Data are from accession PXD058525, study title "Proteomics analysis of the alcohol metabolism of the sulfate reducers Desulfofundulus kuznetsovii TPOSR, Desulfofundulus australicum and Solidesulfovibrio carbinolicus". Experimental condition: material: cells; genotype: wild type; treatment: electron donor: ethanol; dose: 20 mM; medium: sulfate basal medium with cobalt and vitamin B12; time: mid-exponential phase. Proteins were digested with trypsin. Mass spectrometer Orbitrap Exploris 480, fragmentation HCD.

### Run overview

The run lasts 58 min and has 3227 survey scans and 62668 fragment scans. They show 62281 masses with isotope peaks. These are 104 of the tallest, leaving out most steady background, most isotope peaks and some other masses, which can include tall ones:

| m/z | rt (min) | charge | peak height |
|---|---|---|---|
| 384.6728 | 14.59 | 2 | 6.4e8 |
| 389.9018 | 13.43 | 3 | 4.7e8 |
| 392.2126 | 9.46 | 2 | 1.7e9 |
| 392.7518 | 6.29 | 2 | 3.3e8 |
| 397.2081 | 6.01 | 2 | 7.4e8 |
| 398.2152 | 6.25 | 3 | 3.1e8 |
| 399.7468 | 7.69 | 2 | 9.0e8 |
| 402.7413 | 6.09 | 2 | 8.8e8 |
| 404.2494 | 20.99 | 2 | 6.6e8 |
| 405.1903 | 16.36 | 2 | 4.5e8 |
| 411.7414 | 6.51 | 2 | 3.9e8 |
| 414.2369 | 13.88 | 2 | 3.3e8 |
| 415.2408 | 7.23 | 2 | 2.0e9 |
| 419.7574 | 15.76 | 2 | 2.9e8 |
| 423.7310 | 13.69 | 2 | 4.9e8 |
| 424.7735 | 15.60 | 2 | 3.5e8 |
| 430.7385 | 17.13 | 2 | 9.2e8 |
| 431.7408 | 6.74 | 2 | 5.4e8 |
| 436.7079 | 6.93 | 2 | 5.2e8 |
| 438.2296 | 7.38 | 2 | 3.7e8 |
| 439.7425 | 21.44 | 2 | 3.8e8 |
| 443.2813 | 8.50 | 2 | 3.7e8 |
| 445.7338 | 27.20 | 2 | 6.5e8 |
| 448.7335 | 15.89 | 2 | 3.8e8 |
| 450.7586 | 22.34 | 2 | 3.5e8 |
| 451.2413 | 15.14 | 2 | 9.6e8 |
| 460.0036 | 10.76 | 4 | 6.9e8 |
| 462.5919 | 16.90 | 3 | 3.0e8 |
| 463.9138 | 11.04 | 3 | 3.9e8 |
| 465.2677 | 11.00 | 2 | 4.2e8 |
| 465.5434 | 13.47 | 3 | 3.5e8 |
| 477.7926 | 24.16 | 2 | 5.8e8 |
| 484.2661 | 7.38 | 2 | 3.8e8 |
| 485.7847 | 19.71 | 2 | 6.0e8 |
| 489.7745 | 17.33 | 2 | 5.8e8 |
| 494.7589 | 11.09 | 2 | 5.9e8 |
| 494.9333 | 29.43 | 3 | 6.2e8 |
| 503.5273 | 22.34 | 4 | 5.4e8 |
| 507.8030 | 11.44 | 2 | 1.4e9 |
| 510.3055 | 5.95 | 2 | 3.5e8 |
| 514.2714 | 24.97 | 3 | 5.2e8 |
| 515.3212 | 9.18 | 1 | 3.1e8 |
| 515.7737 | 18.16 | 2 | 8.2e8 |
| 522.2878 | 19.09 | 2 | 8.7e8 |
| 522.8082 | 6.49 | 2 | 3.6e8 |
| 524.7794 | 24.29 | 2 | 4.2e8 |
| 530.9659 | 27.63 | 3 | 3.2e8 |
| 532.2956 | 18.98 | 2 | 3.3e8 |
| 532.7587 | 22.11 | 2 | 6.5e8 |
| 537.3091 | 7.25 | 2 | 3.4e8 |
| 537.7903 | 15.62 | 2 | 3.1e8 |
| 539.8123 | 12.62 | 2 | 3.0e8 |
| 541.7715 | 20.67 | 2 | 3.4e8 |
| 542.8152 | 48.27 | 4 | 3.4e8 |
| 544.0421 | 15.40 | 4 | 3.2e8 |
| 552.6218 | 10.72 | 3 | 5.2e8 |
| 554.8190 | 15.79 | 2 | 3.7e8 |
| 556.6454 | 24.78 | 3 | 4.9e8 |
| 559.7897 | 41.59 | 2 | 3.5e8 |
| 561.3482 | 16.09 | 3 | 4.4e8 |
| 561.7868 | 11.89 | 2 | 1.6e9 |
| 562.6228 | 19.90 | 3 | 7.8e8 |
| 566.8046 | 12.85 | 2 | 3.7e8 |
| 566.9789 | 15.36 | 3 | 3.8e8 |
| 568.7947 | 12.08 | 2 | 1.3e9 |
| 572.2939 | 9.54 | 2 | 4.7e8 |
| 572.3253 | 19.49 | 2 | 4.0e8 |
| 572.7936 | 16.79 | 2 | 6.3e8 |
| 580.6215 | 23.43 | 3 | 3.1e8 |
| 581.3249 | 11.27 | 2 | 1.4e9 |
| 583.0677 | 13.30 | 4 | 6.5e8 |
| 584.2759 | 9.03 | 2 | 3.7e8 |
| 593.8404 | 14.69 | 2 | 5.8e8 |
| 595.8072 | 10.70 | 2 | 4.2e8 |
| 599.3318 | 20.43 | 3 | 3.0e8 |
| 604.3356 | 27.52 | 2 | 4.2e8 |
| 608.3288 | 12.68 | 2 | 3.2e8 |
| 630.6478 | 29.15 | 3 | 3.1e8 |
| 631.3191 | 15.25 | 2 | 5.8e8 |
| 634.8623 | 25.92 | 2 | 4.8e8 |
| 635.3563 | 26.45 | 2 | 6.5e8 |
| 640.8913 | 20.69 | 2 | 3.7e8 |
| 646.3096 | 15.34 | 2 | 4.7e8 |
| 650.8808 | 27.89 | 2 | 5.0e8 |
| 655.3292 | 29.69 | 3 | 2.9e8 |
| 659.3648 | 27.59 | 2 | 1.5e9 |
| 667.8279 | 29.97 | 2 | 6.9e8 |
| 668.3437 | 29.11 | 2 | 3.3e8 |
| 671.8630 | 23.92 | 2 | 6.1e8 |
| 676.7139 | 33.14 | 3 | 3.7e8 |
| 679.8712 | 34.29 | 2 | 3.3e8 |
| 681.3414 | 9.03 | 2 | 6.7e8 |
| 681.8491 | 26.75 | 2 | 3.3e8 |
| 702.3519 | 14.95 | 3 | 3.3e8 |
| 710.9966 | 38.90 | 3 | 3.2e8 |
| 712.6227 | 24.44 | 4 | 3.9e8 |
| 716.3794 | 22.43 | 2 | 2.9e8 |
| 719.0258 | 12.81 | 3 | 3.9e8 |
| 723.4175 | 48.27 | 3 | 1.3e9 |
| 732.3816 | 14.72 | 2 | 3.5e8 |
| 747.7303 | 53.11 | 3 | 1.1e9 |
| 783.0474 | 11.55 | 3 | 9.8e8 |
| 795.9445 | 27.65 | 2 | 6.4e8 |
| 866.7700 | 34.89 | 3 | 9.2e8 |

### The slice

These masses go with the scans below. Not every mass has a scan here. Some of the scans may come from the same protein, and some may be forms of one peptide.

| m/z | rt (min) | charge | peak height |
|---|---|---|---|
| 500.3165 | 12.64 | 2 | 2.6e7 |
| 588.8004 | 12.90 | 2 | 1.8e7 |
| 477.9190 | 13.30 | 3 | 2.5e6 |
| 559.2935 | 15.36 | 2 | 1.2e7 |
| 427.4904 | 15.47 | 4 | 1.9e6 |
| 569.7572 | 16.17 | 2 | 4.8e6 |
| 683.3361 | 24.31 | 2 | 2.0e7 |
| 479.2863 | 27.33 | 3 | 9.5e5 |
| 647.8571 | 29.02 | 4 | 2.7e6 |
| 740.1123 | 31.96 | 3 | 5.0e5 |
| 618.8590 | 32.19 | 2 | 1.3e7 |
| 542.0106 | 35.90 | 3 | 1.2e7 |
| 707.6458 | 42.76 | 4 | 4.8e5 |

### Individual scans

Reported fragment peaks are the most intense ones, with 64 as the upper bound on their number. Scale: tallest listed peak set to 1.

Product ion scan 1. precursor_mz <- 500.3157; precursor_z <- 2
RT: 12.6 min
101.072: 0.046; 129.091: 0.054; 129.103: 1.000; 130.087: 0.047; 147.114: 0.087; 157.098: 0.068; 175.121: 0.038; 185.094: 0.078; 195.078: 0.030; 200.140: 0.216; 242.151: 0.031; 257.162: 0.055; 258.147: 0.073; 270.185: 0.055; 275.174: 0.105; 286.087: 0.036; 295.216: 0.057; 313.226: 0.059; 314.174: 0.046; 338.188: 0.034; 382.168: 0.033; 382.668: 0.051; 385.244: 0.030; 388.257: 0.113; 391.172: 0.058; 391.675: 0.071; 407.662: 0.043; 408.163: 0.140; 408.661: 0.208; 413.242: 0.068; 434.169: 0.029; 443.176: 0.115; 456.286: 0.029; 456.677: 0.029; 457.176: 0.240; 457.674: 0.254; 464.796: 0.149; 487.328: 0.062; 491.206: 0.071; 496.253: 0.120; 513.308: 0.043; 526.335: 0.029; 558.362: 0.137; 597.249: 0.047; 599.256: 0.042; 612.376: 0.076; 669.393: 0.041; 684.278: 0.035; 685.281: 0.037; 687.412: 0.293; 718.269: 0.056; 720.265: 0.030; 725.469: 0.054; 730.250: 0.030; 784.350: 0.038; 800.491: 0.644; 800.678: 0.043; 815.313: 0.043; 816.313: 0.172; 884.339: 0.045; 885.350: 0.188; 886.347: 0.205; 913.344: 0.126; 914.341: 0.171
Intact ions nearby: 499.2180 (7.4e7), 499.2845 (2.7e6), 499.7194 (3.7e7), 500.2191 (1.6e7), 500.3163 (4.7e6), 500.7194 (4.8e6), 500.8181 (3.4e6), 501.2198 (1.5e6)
Candidate: AKLEAVLQK
Confidence in the match: 99%
Protein: 4-hydroxy-tetrahydrodipicolinate synthase (dapA, A0A4P6HPH8, Solidesulfovibrio carbinolicus)
Assigned peaks: 101.072 imm. Q, 129.103 y1-18, 130.087 y1-17, 147.114 y1, 200.140 b2, 257.162 b5^2, 258.147 y2-17, 275.174 y2, 295.216 b3-18, 313.226 b3, 314.174 internal LEA, 388.257 y3, 413.242 internal LEAV, 456.286 y8-17^2, 464.796 y8^2, 487.328 y4, 513.308 b5, 558.362 y5, 612.376 b6, 669.393 y6-18, 687.412 y6, 725.469 b7, 800.491 y7

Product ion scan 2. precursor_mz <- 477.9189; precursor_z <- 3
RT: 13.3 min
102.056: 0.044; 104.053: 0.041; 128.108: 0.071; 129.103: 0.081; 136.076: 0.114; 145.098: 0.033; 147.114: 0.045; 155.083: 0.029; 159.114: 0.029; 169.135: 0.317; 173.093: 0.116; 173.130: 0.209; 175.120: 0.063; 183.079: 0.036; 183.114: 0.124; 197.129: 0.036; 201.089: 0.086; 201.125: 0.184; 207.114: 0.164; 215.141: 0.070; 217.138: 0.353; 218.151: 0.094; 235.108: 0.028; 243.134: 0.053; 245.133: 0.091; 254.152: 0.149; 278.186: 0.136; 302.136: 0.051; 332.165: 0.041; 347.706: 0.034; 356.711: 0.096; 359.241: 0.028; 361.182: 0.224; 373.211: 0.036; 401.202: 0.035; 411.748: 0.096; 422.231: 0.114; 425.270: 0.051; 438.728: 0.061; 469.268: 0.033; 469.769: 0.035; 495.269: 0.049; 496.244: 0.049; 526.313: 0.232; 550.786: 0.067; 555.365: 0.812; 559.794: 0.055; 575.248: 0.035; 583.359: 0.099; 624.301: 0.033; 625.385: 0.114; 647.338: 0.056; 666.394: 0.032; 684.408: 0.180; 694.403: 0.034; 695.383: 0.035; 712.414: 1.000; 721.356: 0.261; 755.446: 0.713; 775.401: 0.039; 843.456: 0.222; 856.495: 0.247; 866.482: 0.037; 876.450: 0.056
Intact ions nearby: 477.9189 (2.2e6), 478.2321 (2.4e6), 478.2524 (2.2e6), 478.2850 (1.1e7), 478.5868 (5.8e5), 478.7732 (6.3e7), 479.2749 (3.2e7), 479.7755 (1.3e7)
Candidate: EAIELTQDAKDAK
Confidence in the match: 90%
Protein: 4-hydroxy-tetrahydrodipicolinate synthase (dapA, A0A4P6HPH8, Solidesulfovibrio carbinolicus)
Assigned peaks: 102.056 a1, 129.103 y1-18, 147.114 y1, 173.093 a2, 183.079 b2-18, 201.089 b2, 201.125 y2-17, 218.151 y2, 438.728 y8^2, 495.269 y9^2, 550.786 y10-18^2, 559.794 y10^2, 647.338 y6, 775.401 y7, 876.450 y8
Likely interfering peptide: VTAEPVIAR (2+), giving 175.120 y1, 359.241 y3, 401.202 b4, 555.365 y5, 684.408 y6, 755.446 y7, 856.495 y8

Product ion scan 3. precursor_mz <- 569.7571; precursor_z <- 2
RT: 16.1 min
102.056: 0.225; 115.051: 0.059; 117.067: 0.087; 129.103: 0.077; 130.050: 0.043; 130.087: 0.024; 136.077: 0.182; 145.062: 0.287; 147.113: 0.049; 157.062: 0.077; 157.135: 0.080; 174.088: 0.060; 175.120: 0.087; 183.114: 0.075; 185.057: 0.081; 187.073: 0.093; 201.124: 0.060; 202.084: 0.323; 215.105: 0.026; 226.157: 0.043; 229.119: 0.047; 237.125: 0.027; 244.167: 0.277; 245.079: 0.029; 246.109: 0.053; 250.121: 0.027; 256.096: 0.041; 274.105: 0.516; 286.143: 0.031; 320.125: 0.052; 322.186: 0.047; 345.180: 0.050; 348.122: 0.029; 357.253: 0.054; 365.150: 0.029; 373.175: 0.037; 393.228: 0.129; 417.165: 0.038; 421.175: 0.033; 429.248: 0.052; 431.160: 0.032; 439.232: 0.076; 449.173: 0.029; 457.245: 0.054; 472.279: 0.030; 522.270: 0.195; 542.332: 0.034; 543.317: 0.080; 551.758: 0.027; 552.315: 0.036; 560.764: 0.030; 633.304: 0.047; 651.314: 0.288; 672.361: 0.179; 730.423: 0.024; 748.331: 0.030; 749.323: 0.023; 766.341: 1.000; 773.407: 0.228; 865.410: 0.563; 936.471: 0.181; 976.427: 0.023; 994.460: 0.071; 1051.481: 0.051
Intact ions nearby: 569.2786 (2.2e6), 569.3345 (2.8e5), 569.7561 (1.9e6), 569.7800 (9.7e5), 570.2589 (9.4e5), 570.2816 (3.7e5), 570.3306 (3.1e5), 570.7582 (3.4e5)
Candidate: SGEVDEEAFR
Confidence in the match: 99%
Protein: 4-hydroxy-tetrahydrodipicolinate synthase (dapA, A0A4P6HPH8, Solidesulfovibrio carbinolicus)
Assigned peaks: 102.056 imm. E, 117.067 a2, 145.062 b2, 175.120 y1, 187.073 internal GE, 201.124 internal EV-28, 215.105 internal VD, 229.119 internal EV, 245.079 internal DE, 246.109 a3, 256.096 b3-18, 274.105 b3, 286.143 internal GEV, 322.186 y2, 345.180 a4, 373.175 b4, 393.228 y3, 522.270 y4, 633.304 y5-18, 651.314 y5, 748.331 y6-18, 766.341 y6, 865.410 y7, 994.460 y8, 1051.481 y9
Likely interfering peptide: SNYTEADLPK (2+), giving 147.113 y1, 202.084 b2, 244.167 y2, 357.253 y3, 365.150 b3, 472.279 y4, 543.317 y5, 672.361 y6, 773.407 y7, 936.471 y8

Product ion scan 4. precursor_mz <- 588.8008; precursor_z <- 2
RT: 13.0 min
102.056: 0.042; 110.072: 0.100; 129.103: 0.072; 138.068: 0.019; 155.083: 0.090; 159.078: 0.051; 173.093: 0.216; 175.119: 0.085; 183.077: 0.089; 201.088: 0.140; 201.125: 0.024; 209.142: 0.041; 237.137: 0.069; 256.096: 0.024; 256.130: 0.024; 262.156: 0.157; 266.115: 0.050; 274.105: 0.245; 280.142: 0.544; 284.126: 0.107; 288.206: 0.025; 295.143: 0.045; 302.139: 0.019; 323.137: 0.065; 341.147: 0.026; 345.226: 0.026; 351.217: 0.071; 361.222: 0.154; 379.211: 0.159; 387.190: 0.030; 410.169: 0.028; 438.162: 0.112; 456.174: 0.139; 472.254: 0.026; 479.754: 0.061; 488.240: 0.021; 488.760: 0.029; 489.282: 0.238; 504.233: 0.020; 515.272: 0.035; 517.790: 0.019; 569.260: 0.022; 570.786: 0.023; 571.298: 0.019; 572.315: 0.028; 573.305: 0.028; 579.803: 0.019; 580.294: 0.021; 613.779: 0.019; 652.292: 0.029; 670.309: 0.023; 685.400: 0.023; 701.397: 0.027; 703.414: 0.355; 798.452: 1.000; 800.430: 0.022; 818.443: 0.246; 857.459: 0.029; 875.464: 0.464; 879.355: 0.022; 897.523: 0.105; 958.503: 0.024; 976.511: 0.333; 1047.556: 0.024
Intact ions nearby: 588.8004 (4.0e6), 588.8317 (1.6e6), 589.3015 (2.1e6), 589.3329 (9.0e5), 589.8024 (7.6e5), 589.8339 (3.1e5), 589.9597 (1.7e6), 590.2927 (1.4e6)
Candidate: EATGDLTQVSR
Confidence in the match: 99%
Protein: 4-hydroxy-tetrahydrodipicolinate synthase (dapA, A0A4P6HPH8, Solidesulfovibrio carbinolicus)
Assigned peaks: 102.056 a1, 159.078 internal TG, 173.093 a2, 175.119 y1, 183.077 b2-18, 201.088 b2, 256.096 internal TGD-18, 262.156 y2, 274.105 internal TGD, 284.126 b3-18, 302.139 b3, 341.147 b4-18, 361.222 y3, 387.190 internal TGDL, 456.174 b5-18, 472.254 y4-17, 479.754 y9-18^2, 488.760 y9^2, 489.282 y4, 515.272 y10-18^2, 569.260 b6-18, 572.315 y5-18, 573.305 y5-17, 670.309 b7-18, 685.400 y6-18, 703.414 y6, 800.430 y7-18, 818.443 y7, 857.459 y8-18, 875.464 y8, 958.503 y9-18, 976.511 y9, 1047.556 y10
Likely interfering peptide: AAHVPLAGDAVR (2+), giving 280.142 b3, 345.226 y3, 379.211 b4, 701.397 y7, 798.452 y8, 897.523 y9

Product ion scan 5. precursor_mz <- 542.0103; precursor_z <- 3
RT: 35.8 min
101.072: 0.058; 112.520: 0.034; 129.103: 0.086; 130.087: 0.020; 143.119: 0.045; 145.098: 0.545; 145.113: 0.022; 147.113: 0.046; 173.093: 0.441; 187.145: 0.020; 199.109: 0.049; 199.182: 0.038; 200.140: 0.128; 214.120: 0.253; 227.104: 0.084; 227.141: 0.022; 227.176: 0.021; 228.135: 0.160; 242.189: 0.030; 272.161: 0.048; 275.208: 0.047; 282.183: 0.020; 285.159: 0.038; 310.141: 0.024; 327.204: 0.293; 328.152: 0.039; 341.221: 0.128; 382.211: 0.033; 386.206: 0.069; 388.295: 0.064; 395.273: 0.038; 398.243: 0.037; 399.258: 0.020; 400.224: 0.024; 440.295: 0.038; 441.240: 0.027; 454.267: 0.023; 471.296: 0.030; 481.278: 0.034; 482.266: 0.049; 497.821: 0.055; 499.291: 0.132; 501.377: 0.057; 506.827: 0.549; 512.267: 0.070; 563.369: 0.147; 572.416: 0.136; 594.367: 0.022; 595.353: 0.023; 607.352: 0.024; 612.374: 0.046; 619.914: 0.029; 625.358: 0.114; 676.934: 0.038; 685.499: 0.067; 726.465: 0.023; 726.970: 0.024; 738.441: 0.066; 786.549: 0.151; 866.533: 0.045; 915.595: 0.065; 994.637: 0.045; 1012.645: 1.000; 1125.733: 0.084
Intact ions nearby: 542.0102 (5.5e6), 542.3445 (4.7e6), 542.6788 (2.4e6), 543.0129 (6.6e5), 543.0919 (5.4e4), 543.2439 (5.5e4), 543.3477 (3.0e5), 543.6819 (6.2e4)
Candidate: TAVNLLPETLAILKK
Confidence in the match: 99%
Protein: 4-hydroxy-tetrahydrodipicolinate synthase (dapA, A0A4P6HPH8, Solidesulfovibrio carbinolicus)
Assigned peaks: 129.103 y1-18, 130.087 y1-17, 145.098 a2, 147.113 y1, 173.093 b2, 199.109 internal PE-28, 199.182 internal LL-28, 200.140 internal NL-28, 214.120 internal VN, 227.104 internal PE, 227.176 internal LL, 228.135 internal NL, 242.189 internal LK, 272.161 b3, 275.208 y2, 285.159 internal AVN, 310.141 internal PET-18, 327.204 internal VNL, 328.152 internal PET, 341.221 internal NLL, 386.206 b4, 388.295 y3, 398.243 internal AVNL, 441.240 internal LPET, 471.296 a5, 481.278 b5-18, 482.266 b5-17, 497.821 y9-18^2, 499.291 b5, 501.377 y4, 506.827 y9^2, 563.369 y10^2, 572.416 y5, 594.367 b6-18, 595.353 b6-17, 612.374 b6, 619.914 y11^2, 625.358 internal PETLAI, 676.934 y12^2, 685.499 y6, 726.465 y13^2, 726.970 y13^2 13C, 786.549 y7, 915.595 y8, 994.637 y9-18, 1012.645 y9, 1125.733 y10

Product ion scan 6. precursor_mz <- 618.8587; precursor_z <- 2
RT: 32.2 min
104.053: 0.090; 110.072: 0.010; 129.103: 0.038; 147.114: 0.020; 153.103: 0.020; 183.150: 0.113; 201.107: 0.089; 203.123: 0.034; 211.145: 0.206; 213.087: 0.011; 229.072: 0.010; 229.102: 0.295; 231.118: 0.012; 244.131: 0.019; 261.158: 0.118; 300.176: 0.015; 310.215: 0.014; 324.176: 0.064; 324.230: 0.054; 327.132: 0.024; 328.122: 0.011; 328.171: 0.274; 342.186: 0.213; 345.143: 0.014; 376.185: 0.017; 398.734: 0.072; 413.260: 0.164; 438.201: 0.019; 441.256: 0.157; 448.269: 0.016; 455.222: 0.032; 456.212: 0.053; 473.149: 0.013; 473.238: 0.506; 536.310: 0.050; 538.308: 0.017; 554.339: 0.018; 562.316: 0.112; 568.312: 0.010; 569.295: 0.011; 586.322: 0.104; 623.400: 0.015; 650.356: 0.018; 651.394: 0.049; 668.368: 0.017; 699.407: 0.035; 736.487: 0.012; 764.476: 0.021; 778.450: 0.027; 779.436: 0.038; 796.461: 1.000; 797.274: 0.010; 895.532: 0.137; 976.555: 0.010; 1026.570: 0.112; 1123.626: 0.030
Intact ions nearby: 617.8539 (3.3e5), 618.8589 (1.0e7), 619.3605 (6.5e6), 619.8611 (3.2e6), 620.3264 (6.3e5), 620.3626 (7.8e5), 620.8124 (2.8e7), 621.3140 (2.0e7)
Candidate: LPMVPLLPDNK
Confidence in the match: 99%
Protein: 4-hydroxy-tetrahydrodipicolinate synthase (dapA, A0A4P6HPH8, Solidesulfovibrio carbinolicus)
Assigned peaks: 104.053 imm. M, 129.103 y1-18, 147.114 y1, 183.150 a2, 201.107 internal PM-28, 203.123 internal MV-28, 211.145 b2, 213.087 internal PD, 229.102 internal PM, 231.118 internal MV, 244.131 y2-17, 261.158 y2, 310.215 internal VPL, 324.176 b3-18, 324.230 internal PLL, 327.132 internal PDN, 328.171 internal PMV, 342.186 b3, 376.185 y3, 398.734 y7^2, 413.260 a4, 441.256 b4, 448.269 y8^2, 456.212 y4-17, 473.238 y4, 536.310 internal PLLPD, 538.308 b5, 562.316 y10^2, 568.312 y5-18, 569.295 y5-17, 586.322 y5, 623.400 a6, 650.356 internal PLLPDN, 651.394 b6, 699.407 y6, 736.487 a7, 764.476 b7, 778.450 y7-18, 779.436 y7-17, 796.461 y7, 895.532 y8, 976.555 b9, 1026.570 y9, 1123.626 y10

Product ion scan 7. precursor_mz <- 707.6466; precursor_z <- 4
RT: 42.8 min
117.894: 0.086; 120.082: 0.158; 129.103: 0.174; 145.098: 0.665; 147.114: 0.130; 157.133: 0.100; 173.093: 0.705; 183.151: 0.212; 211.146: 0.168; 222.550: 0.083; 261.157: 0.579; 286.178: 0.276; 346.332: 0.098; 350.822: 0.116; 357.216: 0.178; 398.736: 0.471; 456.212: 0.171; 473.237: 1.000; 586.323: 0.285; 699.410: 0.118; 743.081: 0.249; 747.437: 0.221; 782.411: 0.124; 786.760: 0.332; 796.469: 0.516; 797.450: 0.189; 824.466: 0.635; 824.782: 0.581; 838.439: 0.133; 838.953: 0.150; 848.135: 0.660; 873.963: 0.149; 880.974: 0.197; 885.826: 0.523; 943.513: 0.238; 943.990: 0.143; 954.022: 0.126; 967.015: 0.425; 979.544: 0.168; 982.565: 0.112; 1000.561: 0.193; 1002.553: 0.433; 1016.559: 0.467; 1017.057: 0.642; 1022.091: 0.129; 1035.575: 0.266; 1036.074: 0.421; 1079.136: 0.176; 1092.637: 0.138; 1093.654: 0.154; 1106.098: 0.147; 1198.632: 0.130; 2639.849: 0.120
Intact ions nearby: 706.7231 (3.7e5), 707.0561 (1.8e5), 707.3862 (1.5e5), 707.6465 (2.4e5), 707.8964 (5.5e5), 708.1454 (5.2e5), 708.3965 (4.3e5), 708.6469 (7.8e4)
Against scan 6, this peptide measures about 1590.85 Da heavier. The peaks in common include scan 6's y1, y2, y4, y5, y6, y7 and y7^2.
Candidate: TALALMGRFPFETRLPMVPLLPDNK
Confidence in the match: 99%
Protein: 4-hydroxy-tetrahydrodipicolinate synthase (dapA, A0A4P6HPH8, Solidesulfovibrio carbinolicus)
Assigned peaks: 120.082 imm. F, 129.103 y1-18, 145.098 a2, 147.114 y1, 173.093 b2, 183.151 internal LP-28, 211.146 internal LP, 261.157 y2, 286.178 b3, 357.216 b4, 398.736 y7^2, 456.212 y4-17, 473.237 y4, 586.323 y5, 699.410 y6, 743.081 y19^3, 747.437 y13^2, 786.760 y20^3, 796.469 y7, 797.450 b8-17, 824.466 y21^3, 848.135 y22^3, 885.826 y23^3, 943.513 b9-18, 967.015 b17^2, 1016.559 b18^2, 1017.057 b18^2 13C

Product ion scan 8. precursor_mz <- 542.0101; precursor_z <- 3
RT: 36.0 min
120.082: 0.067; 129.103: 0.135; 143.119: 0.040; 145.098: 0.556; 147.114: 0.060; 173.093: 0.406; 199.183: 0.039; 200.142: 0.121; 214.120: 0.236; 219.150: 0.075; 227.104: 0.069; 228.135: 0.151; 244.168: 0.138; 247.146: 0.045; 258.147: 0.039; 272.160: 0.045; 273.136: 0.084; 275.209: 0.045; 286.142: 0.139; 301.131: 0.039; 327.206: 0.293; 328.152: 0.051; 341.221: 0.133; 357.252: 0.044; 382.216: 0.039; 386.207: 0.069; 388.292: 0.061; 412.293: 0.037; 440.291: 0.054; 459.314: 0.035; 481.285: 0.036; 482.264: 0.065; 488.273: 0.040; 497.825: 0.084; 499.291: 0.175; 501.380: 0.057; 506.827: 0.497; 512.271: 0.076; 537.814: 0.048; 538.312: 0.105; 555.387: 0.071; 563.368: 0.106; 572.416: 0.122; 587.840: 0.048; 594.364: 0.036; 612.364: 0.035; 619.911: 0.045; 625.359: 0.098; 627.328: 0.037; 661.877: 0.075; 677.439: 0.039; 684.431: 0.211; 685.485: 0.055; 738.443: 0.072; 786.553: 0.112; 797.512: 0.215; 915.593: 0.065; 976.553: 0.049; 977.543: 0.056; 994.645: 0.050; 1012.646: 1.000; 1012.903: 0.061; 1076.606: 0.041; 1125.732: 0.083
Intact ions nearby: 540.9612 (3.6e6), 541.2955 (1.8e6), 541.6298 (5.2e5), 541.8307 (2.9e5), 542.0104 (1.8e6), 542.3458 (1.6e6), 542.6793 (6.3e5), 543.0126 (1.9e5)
Same precursor as scan 5 and at about the same time. Recurring here: that scan's y5, y7, y8, y9, y9^2, y10, y10^2 and y11^2.
Candidate: TAVNLLPETLAILKK
Confidence in the match: 99%
Protein: 4-hydroxy-tetrahydrodipicolinate synthase (dapA, A0A4P6HPH8, Solidesulfovibrio carbinolicus)
Assigned peaks: 129.103 y1-18, 145.098 a2, 147.114 y1, 173.093 b2, 200.142 internal NL-28, 214.120 internal VN, 227.104 internal PE, 228.135 internal NL, 244.168 a3, 272.160 b3, 275.209 y2, 327.206 internal VNL, 328.152 internal PET, 341.221 internal NLL, 386.207 b4, 388.292 y3, 440.291 internal VNLL, 481.285 b5-18, 482.264 b5-17, 497.825 y9-18^2, 499.291 b5, 501.380 y4, 506.827 y9^2, 512.271 internal PETLA, 555.387 y5-17, 563.368 y10^2, 572.416 y5, 594.364 b6-18, 619.911 y11^2, 625.359 internal PETLAI, 786.553 y7, 915.593 y8, 994.645 y9-18, 1012.646 y9, 1125.732 y10

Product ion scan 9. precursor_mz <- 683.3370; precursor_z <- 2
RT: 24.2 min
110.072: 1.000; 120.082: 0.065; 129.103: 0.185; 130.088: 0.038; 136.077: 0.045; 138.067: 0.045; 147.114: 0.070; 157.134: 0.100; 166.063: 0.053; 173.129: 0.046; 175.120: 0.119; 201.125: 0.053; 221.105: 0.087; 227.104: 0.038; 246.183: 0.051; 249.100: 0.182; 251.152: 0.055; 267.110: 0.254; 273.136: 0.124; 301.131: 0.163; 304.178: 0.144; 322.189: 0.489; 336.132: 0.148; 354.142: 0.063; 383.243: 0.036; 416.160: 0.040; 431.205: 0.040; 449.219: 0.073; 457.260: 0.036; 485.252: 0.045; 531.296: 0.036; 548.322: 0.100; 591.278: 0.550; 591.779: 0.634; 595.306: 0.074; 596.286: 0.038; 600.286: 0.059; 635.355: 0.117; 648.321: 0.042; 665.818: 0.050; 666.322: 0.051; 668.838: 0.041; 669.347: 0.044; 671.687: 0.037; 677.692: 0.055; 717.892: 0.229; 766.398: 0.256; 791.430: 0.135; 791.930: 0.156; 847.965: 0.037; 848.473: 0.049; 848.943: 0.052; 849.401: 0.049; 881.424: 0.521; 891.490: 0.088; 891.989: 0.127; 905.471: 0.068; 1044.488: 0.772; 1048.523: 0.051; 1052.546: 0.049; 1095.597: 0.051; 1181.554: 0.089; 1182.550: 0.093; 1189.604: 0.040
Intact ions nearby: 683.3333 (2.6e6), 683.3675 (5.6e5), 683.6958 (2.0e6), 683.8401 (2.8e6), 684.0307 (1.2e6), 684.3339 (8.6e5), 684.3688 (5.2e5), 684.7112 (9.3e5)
Candidate: ALHYDMSPLYR
Confidence in the match: 99%
Protein: 4-hydroxy-tetrahydrodipicolinate synthase (dapA, A0A4P6HPH8, Solidesulfovibrio carbinolicus)
Assigned peaks: 110.072 imm. H, 136.077 imm. Y, 157.134 a2, 175.120 y1, 251.152 internal LH, 273.136 internal HY-28, 301.131 internal HY, 304.178 b3-18, 322.189 b3, 416.160 internal HYD, 457.260 a4, 485.252 b4, 531.296 y4-17, 548.322 y4, 591.278 y9^2, 591.779 y9^2 13C, 596.286 b10^2, 600.286 b5, 635.355 y5, 766.398 y6, 881.424 y7, 1044.488 y8, 1181.554 y9, 1182.550 y9 13C

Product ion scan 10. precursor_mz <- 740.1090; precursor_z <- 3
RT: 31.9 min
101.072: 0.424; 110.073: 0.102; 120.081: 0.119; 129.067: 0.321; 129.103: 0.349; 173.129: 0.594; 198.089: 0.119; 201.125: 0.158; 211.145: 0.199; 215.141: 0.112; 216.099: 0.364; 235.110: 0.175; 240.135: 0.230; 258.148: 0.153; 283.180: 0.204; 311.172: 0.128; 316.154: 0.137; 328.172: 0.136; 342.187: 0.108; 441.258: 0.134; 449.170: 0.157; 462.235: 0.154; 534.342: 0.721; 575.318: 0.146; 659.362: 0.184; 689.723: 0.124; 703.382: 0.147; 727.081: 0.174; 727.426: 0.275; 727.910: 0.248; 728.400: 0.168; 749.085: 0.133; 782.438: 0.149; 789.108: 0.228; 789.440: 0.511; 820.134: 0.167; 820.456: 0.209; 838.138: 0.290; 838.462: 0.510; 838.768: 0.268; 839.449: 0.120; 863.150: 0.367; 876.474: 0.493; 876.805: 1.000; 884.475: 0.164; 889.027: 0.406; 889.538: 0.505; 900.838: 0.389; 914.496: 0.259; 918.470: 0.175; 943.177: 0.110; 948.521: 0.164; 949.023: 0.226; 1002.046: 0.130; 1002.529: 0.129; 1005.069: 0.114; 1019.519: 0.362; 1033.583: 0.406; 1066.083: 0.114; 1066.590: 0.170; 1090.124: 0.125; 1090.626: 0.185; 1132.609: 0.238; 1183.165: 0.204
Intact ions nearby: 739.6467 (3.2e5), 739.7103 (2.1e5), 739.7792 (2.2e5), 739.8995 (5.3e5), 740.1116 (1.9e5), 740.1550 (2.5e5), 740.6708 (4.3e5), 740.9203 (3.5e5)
Candidate: LPMVPLLPDNKAKLEAVLQK with an M+1 precursor
Confidence in the match: 50%
Not ruled out: LPMVPLLPDN[Deamidated]KAKLEAVLQK, 5%; other, 45%
Either deamidation, or the instrument picked a heavier isotope.
Protein: 4-hydroxy-tetrahydrodipicolinate synthase (dapA, A0A4P6HPH8, Solidesulfovibrio carbinolicus), if the peptide is right
Assigned peaks (best match): 101.072 imm. Q, 129.103 y1-18, 211.145 b2, 258.148 y2-17, 342.187 b3, 441.258 b4, 727.426 y13^2

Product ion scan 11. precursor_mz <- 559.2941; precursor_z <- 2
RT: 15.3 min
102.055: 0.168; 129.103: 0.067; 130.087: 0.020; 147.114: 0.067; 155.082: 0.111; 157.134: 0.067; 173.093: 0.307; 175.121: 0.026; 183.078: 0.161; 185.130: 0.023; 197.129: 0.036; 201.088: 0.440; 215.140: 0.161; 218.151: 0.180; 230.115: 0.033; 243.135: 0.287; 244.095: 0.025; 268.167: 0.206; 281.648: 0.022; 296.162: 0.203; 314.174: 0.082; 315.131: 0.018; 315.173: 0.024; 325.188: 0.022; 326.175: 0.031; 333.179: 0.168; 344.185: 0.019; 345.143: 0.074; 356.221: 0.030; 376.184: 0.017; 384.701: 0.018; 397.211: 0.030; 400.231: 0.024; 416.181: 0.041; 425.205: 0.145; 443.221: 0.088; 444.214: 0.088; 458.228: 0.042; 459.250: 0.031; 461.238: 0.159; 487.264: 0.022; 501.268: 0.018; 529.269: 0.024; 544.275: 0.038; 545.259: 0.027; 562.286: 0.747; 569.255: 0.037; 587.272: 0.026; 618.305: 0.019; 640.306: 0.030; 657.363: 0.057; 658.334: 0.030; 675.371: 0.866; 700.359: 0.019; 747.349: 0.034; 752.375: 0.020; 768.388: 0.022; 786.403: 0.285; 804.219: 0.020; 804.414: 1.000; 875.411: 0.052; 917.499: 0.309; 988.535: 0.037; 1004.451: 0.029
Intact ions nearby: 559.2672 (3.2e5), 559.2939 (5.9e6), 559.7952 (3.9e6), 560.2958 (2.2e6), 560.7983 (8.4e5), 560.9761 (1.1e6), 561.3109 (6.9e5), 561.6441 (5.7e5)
Relative to scan 2, the neutral mass is about 314.16 Da lighter. The peaks in common include scan 2's b2, y1 and y2. Shifted by that mass, divided by the ion's charge: scan 2's y6 to 333.179 (y3 here), y7 to 461.238 (y4 here), y8 to 562.286 (y5 here), y8^2 to 281.648 (y5^2 here).
Candidate: EAIELTQDAK
Confidence in the match: 99%
Protein: 4-hydroxy-tetrahydrodipicolinate synthase (dapA, A0A4P6HPH8, Solidesulfovibrio carbinolicus)
Assigned peaks: 102.055 a1, 129.103 y1-18, 130.087 y1-17, 147.114 y1, 157.134 internal AI-28, 173.093 a2, 183.078 b2-18, 185.130 internal AI, 197.129 internal LT-18, 201.088 b2, 215.140 internal LT, 218.151 y2, 230.115 internal TQ, 243.135 internal IE, 244.095 internal QD, 281.648 y5^2, 296.162 b3-18, 314.174 b3, 315.131 internal QDA, 326.175 internal ELT-18, 333.179 y3, 344.185 internal ELT, 345.143 internal TQD, 356.221 internal IEL, 416.181 internal TQDA, 425.205 b4-18, 444.214 y4-17, 458.228 internal LTQD, 459.250 y8^2, 461.238 y4, 544.275 y5-18, 545.259 y5-17, 562.286 y5, 657.363 y6-18, 675.371 y6, 768.388 b7-17, 786.403 y7-18, 804.414 y7, 917.499 y8, 988.535 y9

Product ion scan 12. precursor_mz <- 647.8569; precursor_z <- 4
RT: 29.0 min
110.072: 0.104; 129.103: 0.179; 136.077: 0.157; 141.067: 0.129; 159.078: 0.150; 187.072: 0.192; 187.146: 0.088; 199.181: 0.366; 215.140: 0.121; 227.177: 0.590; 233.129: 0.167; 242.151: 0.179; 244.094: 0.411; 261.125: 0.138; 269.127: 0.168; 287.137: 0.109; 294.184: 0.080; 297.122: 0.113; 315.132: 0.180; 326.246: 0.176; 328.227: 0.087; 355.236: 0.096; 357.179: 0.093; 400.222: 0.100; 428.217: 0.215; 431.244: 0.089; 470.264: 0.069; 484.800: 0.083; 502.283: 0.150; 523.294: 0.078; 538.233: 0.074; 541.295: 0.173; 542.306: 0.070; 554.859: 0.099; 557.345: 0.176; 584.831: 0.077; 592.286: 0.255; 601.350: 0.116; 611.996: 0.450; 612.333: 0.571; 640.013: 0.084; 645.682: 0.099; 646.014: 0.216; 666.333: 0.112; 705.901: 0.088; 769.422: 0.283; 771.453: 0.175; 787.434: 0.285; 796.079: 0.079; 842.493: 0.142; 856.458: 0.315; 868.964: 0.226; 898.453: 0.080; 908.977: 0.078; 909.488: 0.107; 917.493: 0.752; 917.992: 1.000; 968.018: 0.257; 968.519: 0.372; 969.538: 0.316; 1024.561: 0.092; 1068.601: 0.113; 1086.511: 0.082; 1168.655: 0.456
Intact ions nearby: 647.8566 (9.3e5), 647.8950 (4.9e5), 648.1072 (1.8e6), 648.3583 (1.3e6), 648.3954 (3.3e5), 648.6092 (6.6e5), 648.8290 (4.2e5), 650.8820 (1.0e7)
Candidate: ADGALLITPYYNKPTQAGLVAHFK
Confidence in the match: 99%
Protein: 4-hydroxy-tetrahydrodipicolinate synthase (dapA, A0A4P6HPH8, Solidesulfovibrio carbinolicus)
Assigned peaks: 110.072 imm. H, 129.103 y1-18, 136.077 imm. Y, 159.078 a2, 187.072 b2, 187.146 internal IT-28, 199.181 internal LL-28, 215.140 internal IT, 227.177 internal LL, 233.129 internal PY-28, 242.151 internal GAL, 244.094 b3, 261.125 internal PY, 287.137 a4, 294.184 y2, 297.122 b4-18, 315.132 b4, 328.227 internal LIT, 355.236 internal GALL, 357.179 internal DGAL, 400.222 a5, 428.217 b5, 431.244 y3, 502.283 y4, 523.294 b6-18, 538.233 internal PYYN, 541.295 b6, 584.831 y11^2, 601.350 y5, 611.996 y16^3, 612.333 y16^3 13C, 645.682 y17^3, 646.014 y17^3 13C, 666.333 internal PYYNK, 705.901 y13^2, 771.453 y7, 787.434 y14^2, 842.493 y8, 868.964 y15^2, 908.977 y16-17^2, 909.488 b17^2, 917.493 y16^2, 917.992 y16^2 13C, 968.018 y17^2, 968.519 y17^2 13C, 1024.561 y18^2, 1168.655 y11

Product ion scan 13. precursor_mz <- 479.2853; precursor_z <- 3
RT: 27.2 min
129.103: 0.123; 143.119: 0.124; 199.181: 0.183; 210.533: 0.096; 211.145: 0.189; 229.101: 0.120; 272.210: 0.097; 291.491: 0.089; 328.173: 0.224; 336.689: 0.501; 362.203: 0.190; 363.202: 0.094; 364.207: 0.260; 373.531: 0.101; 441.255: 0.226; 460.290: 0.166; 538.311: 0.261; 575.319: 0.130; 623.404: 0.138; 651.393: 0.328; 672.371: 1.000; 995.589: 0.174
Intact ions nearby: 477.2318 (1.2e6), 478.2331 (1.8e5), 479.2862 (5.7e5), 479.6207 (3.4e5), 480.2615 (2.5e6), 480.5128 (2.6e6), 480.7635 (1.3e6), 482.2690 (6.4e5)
Compared with scan 6, the neutral mass is about 199.13 Da heavier. Recurring here: scan 6's b2, b4, b5 and b6. Moved by the same mass: that scan's y2 to 460.290 (y4 here), y3 to 575.319 (y5 here), y4 to 672.371 (y6 here), y7 to 995.589 (y9 here).
Candidate: LPMVPLLPDNKAK
Confidence in the match: 99%
Protein: 4-hydroxy-tetrahydrodipicolinate synthase (dapA, A0A4P6HPH8, Solidesulfovibrio carbinolicus)
Assigned peaks: 129.103 y1-18, 211.145 b2, 229.101 internal PM, 328.173 y6-17^2, 336.689 y6^2, 441.255 b4, 460.290 y4, 538.311 b5, 575.319 y5, 651.393 b6, 672.371 y6, 995.589 y9

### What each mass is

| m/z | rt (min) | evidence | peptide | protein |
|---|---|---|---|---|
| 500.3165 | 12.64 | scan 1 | AKLEAVLQK | dapA |
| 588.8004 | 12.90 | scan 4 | EATGDLTQVSR | dapA |
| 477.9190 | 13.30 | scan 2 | EAIELTQDAKDAK | dapA |
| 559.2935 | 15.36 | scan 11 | EAIELTQDAK | dapA |
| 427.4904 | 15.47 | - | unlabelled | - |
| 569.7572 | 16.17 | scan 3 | SGEVDEEAFR | dapA |
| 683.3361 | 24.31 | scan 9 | ALHYDMSPLYR | dapA |
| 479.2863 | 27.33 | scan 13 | LPMVPLLPDNKAK | dapA |
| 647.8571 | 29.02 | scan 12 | ADGALLITPYYNKPTQAGLVAHFK | dapA |
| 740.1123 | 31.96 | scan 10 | LPMVPLLPDNKAKLEAVLQK with an M+1 precursor (only a guess) | dapA, if the peptide is right |
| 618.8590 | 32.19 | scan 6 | LPMVPLLPDNK | dapA |
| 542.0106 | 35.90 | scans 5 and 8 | TAVNLLPETLAILKK | dapA |
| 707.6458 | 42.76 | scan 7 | TALALMGRFPFETRLPMVPLLPDNK | dapA |

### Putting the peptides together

- Scans 1, 2, 3, 4, 5, 6, 7, 8, 9, 11, 12 and 13: 11 peptides of 4-hydroxy-tetrahydrodipicolinate synthase (dapA, A0A4P6HPH8, Solidesulfovibrio carbinolicus). These scans cover residues 16-25, 84-120, 139-153, 163-173, 232-242 and 255-288 of its 292 residues. Scan 10 may belong here too.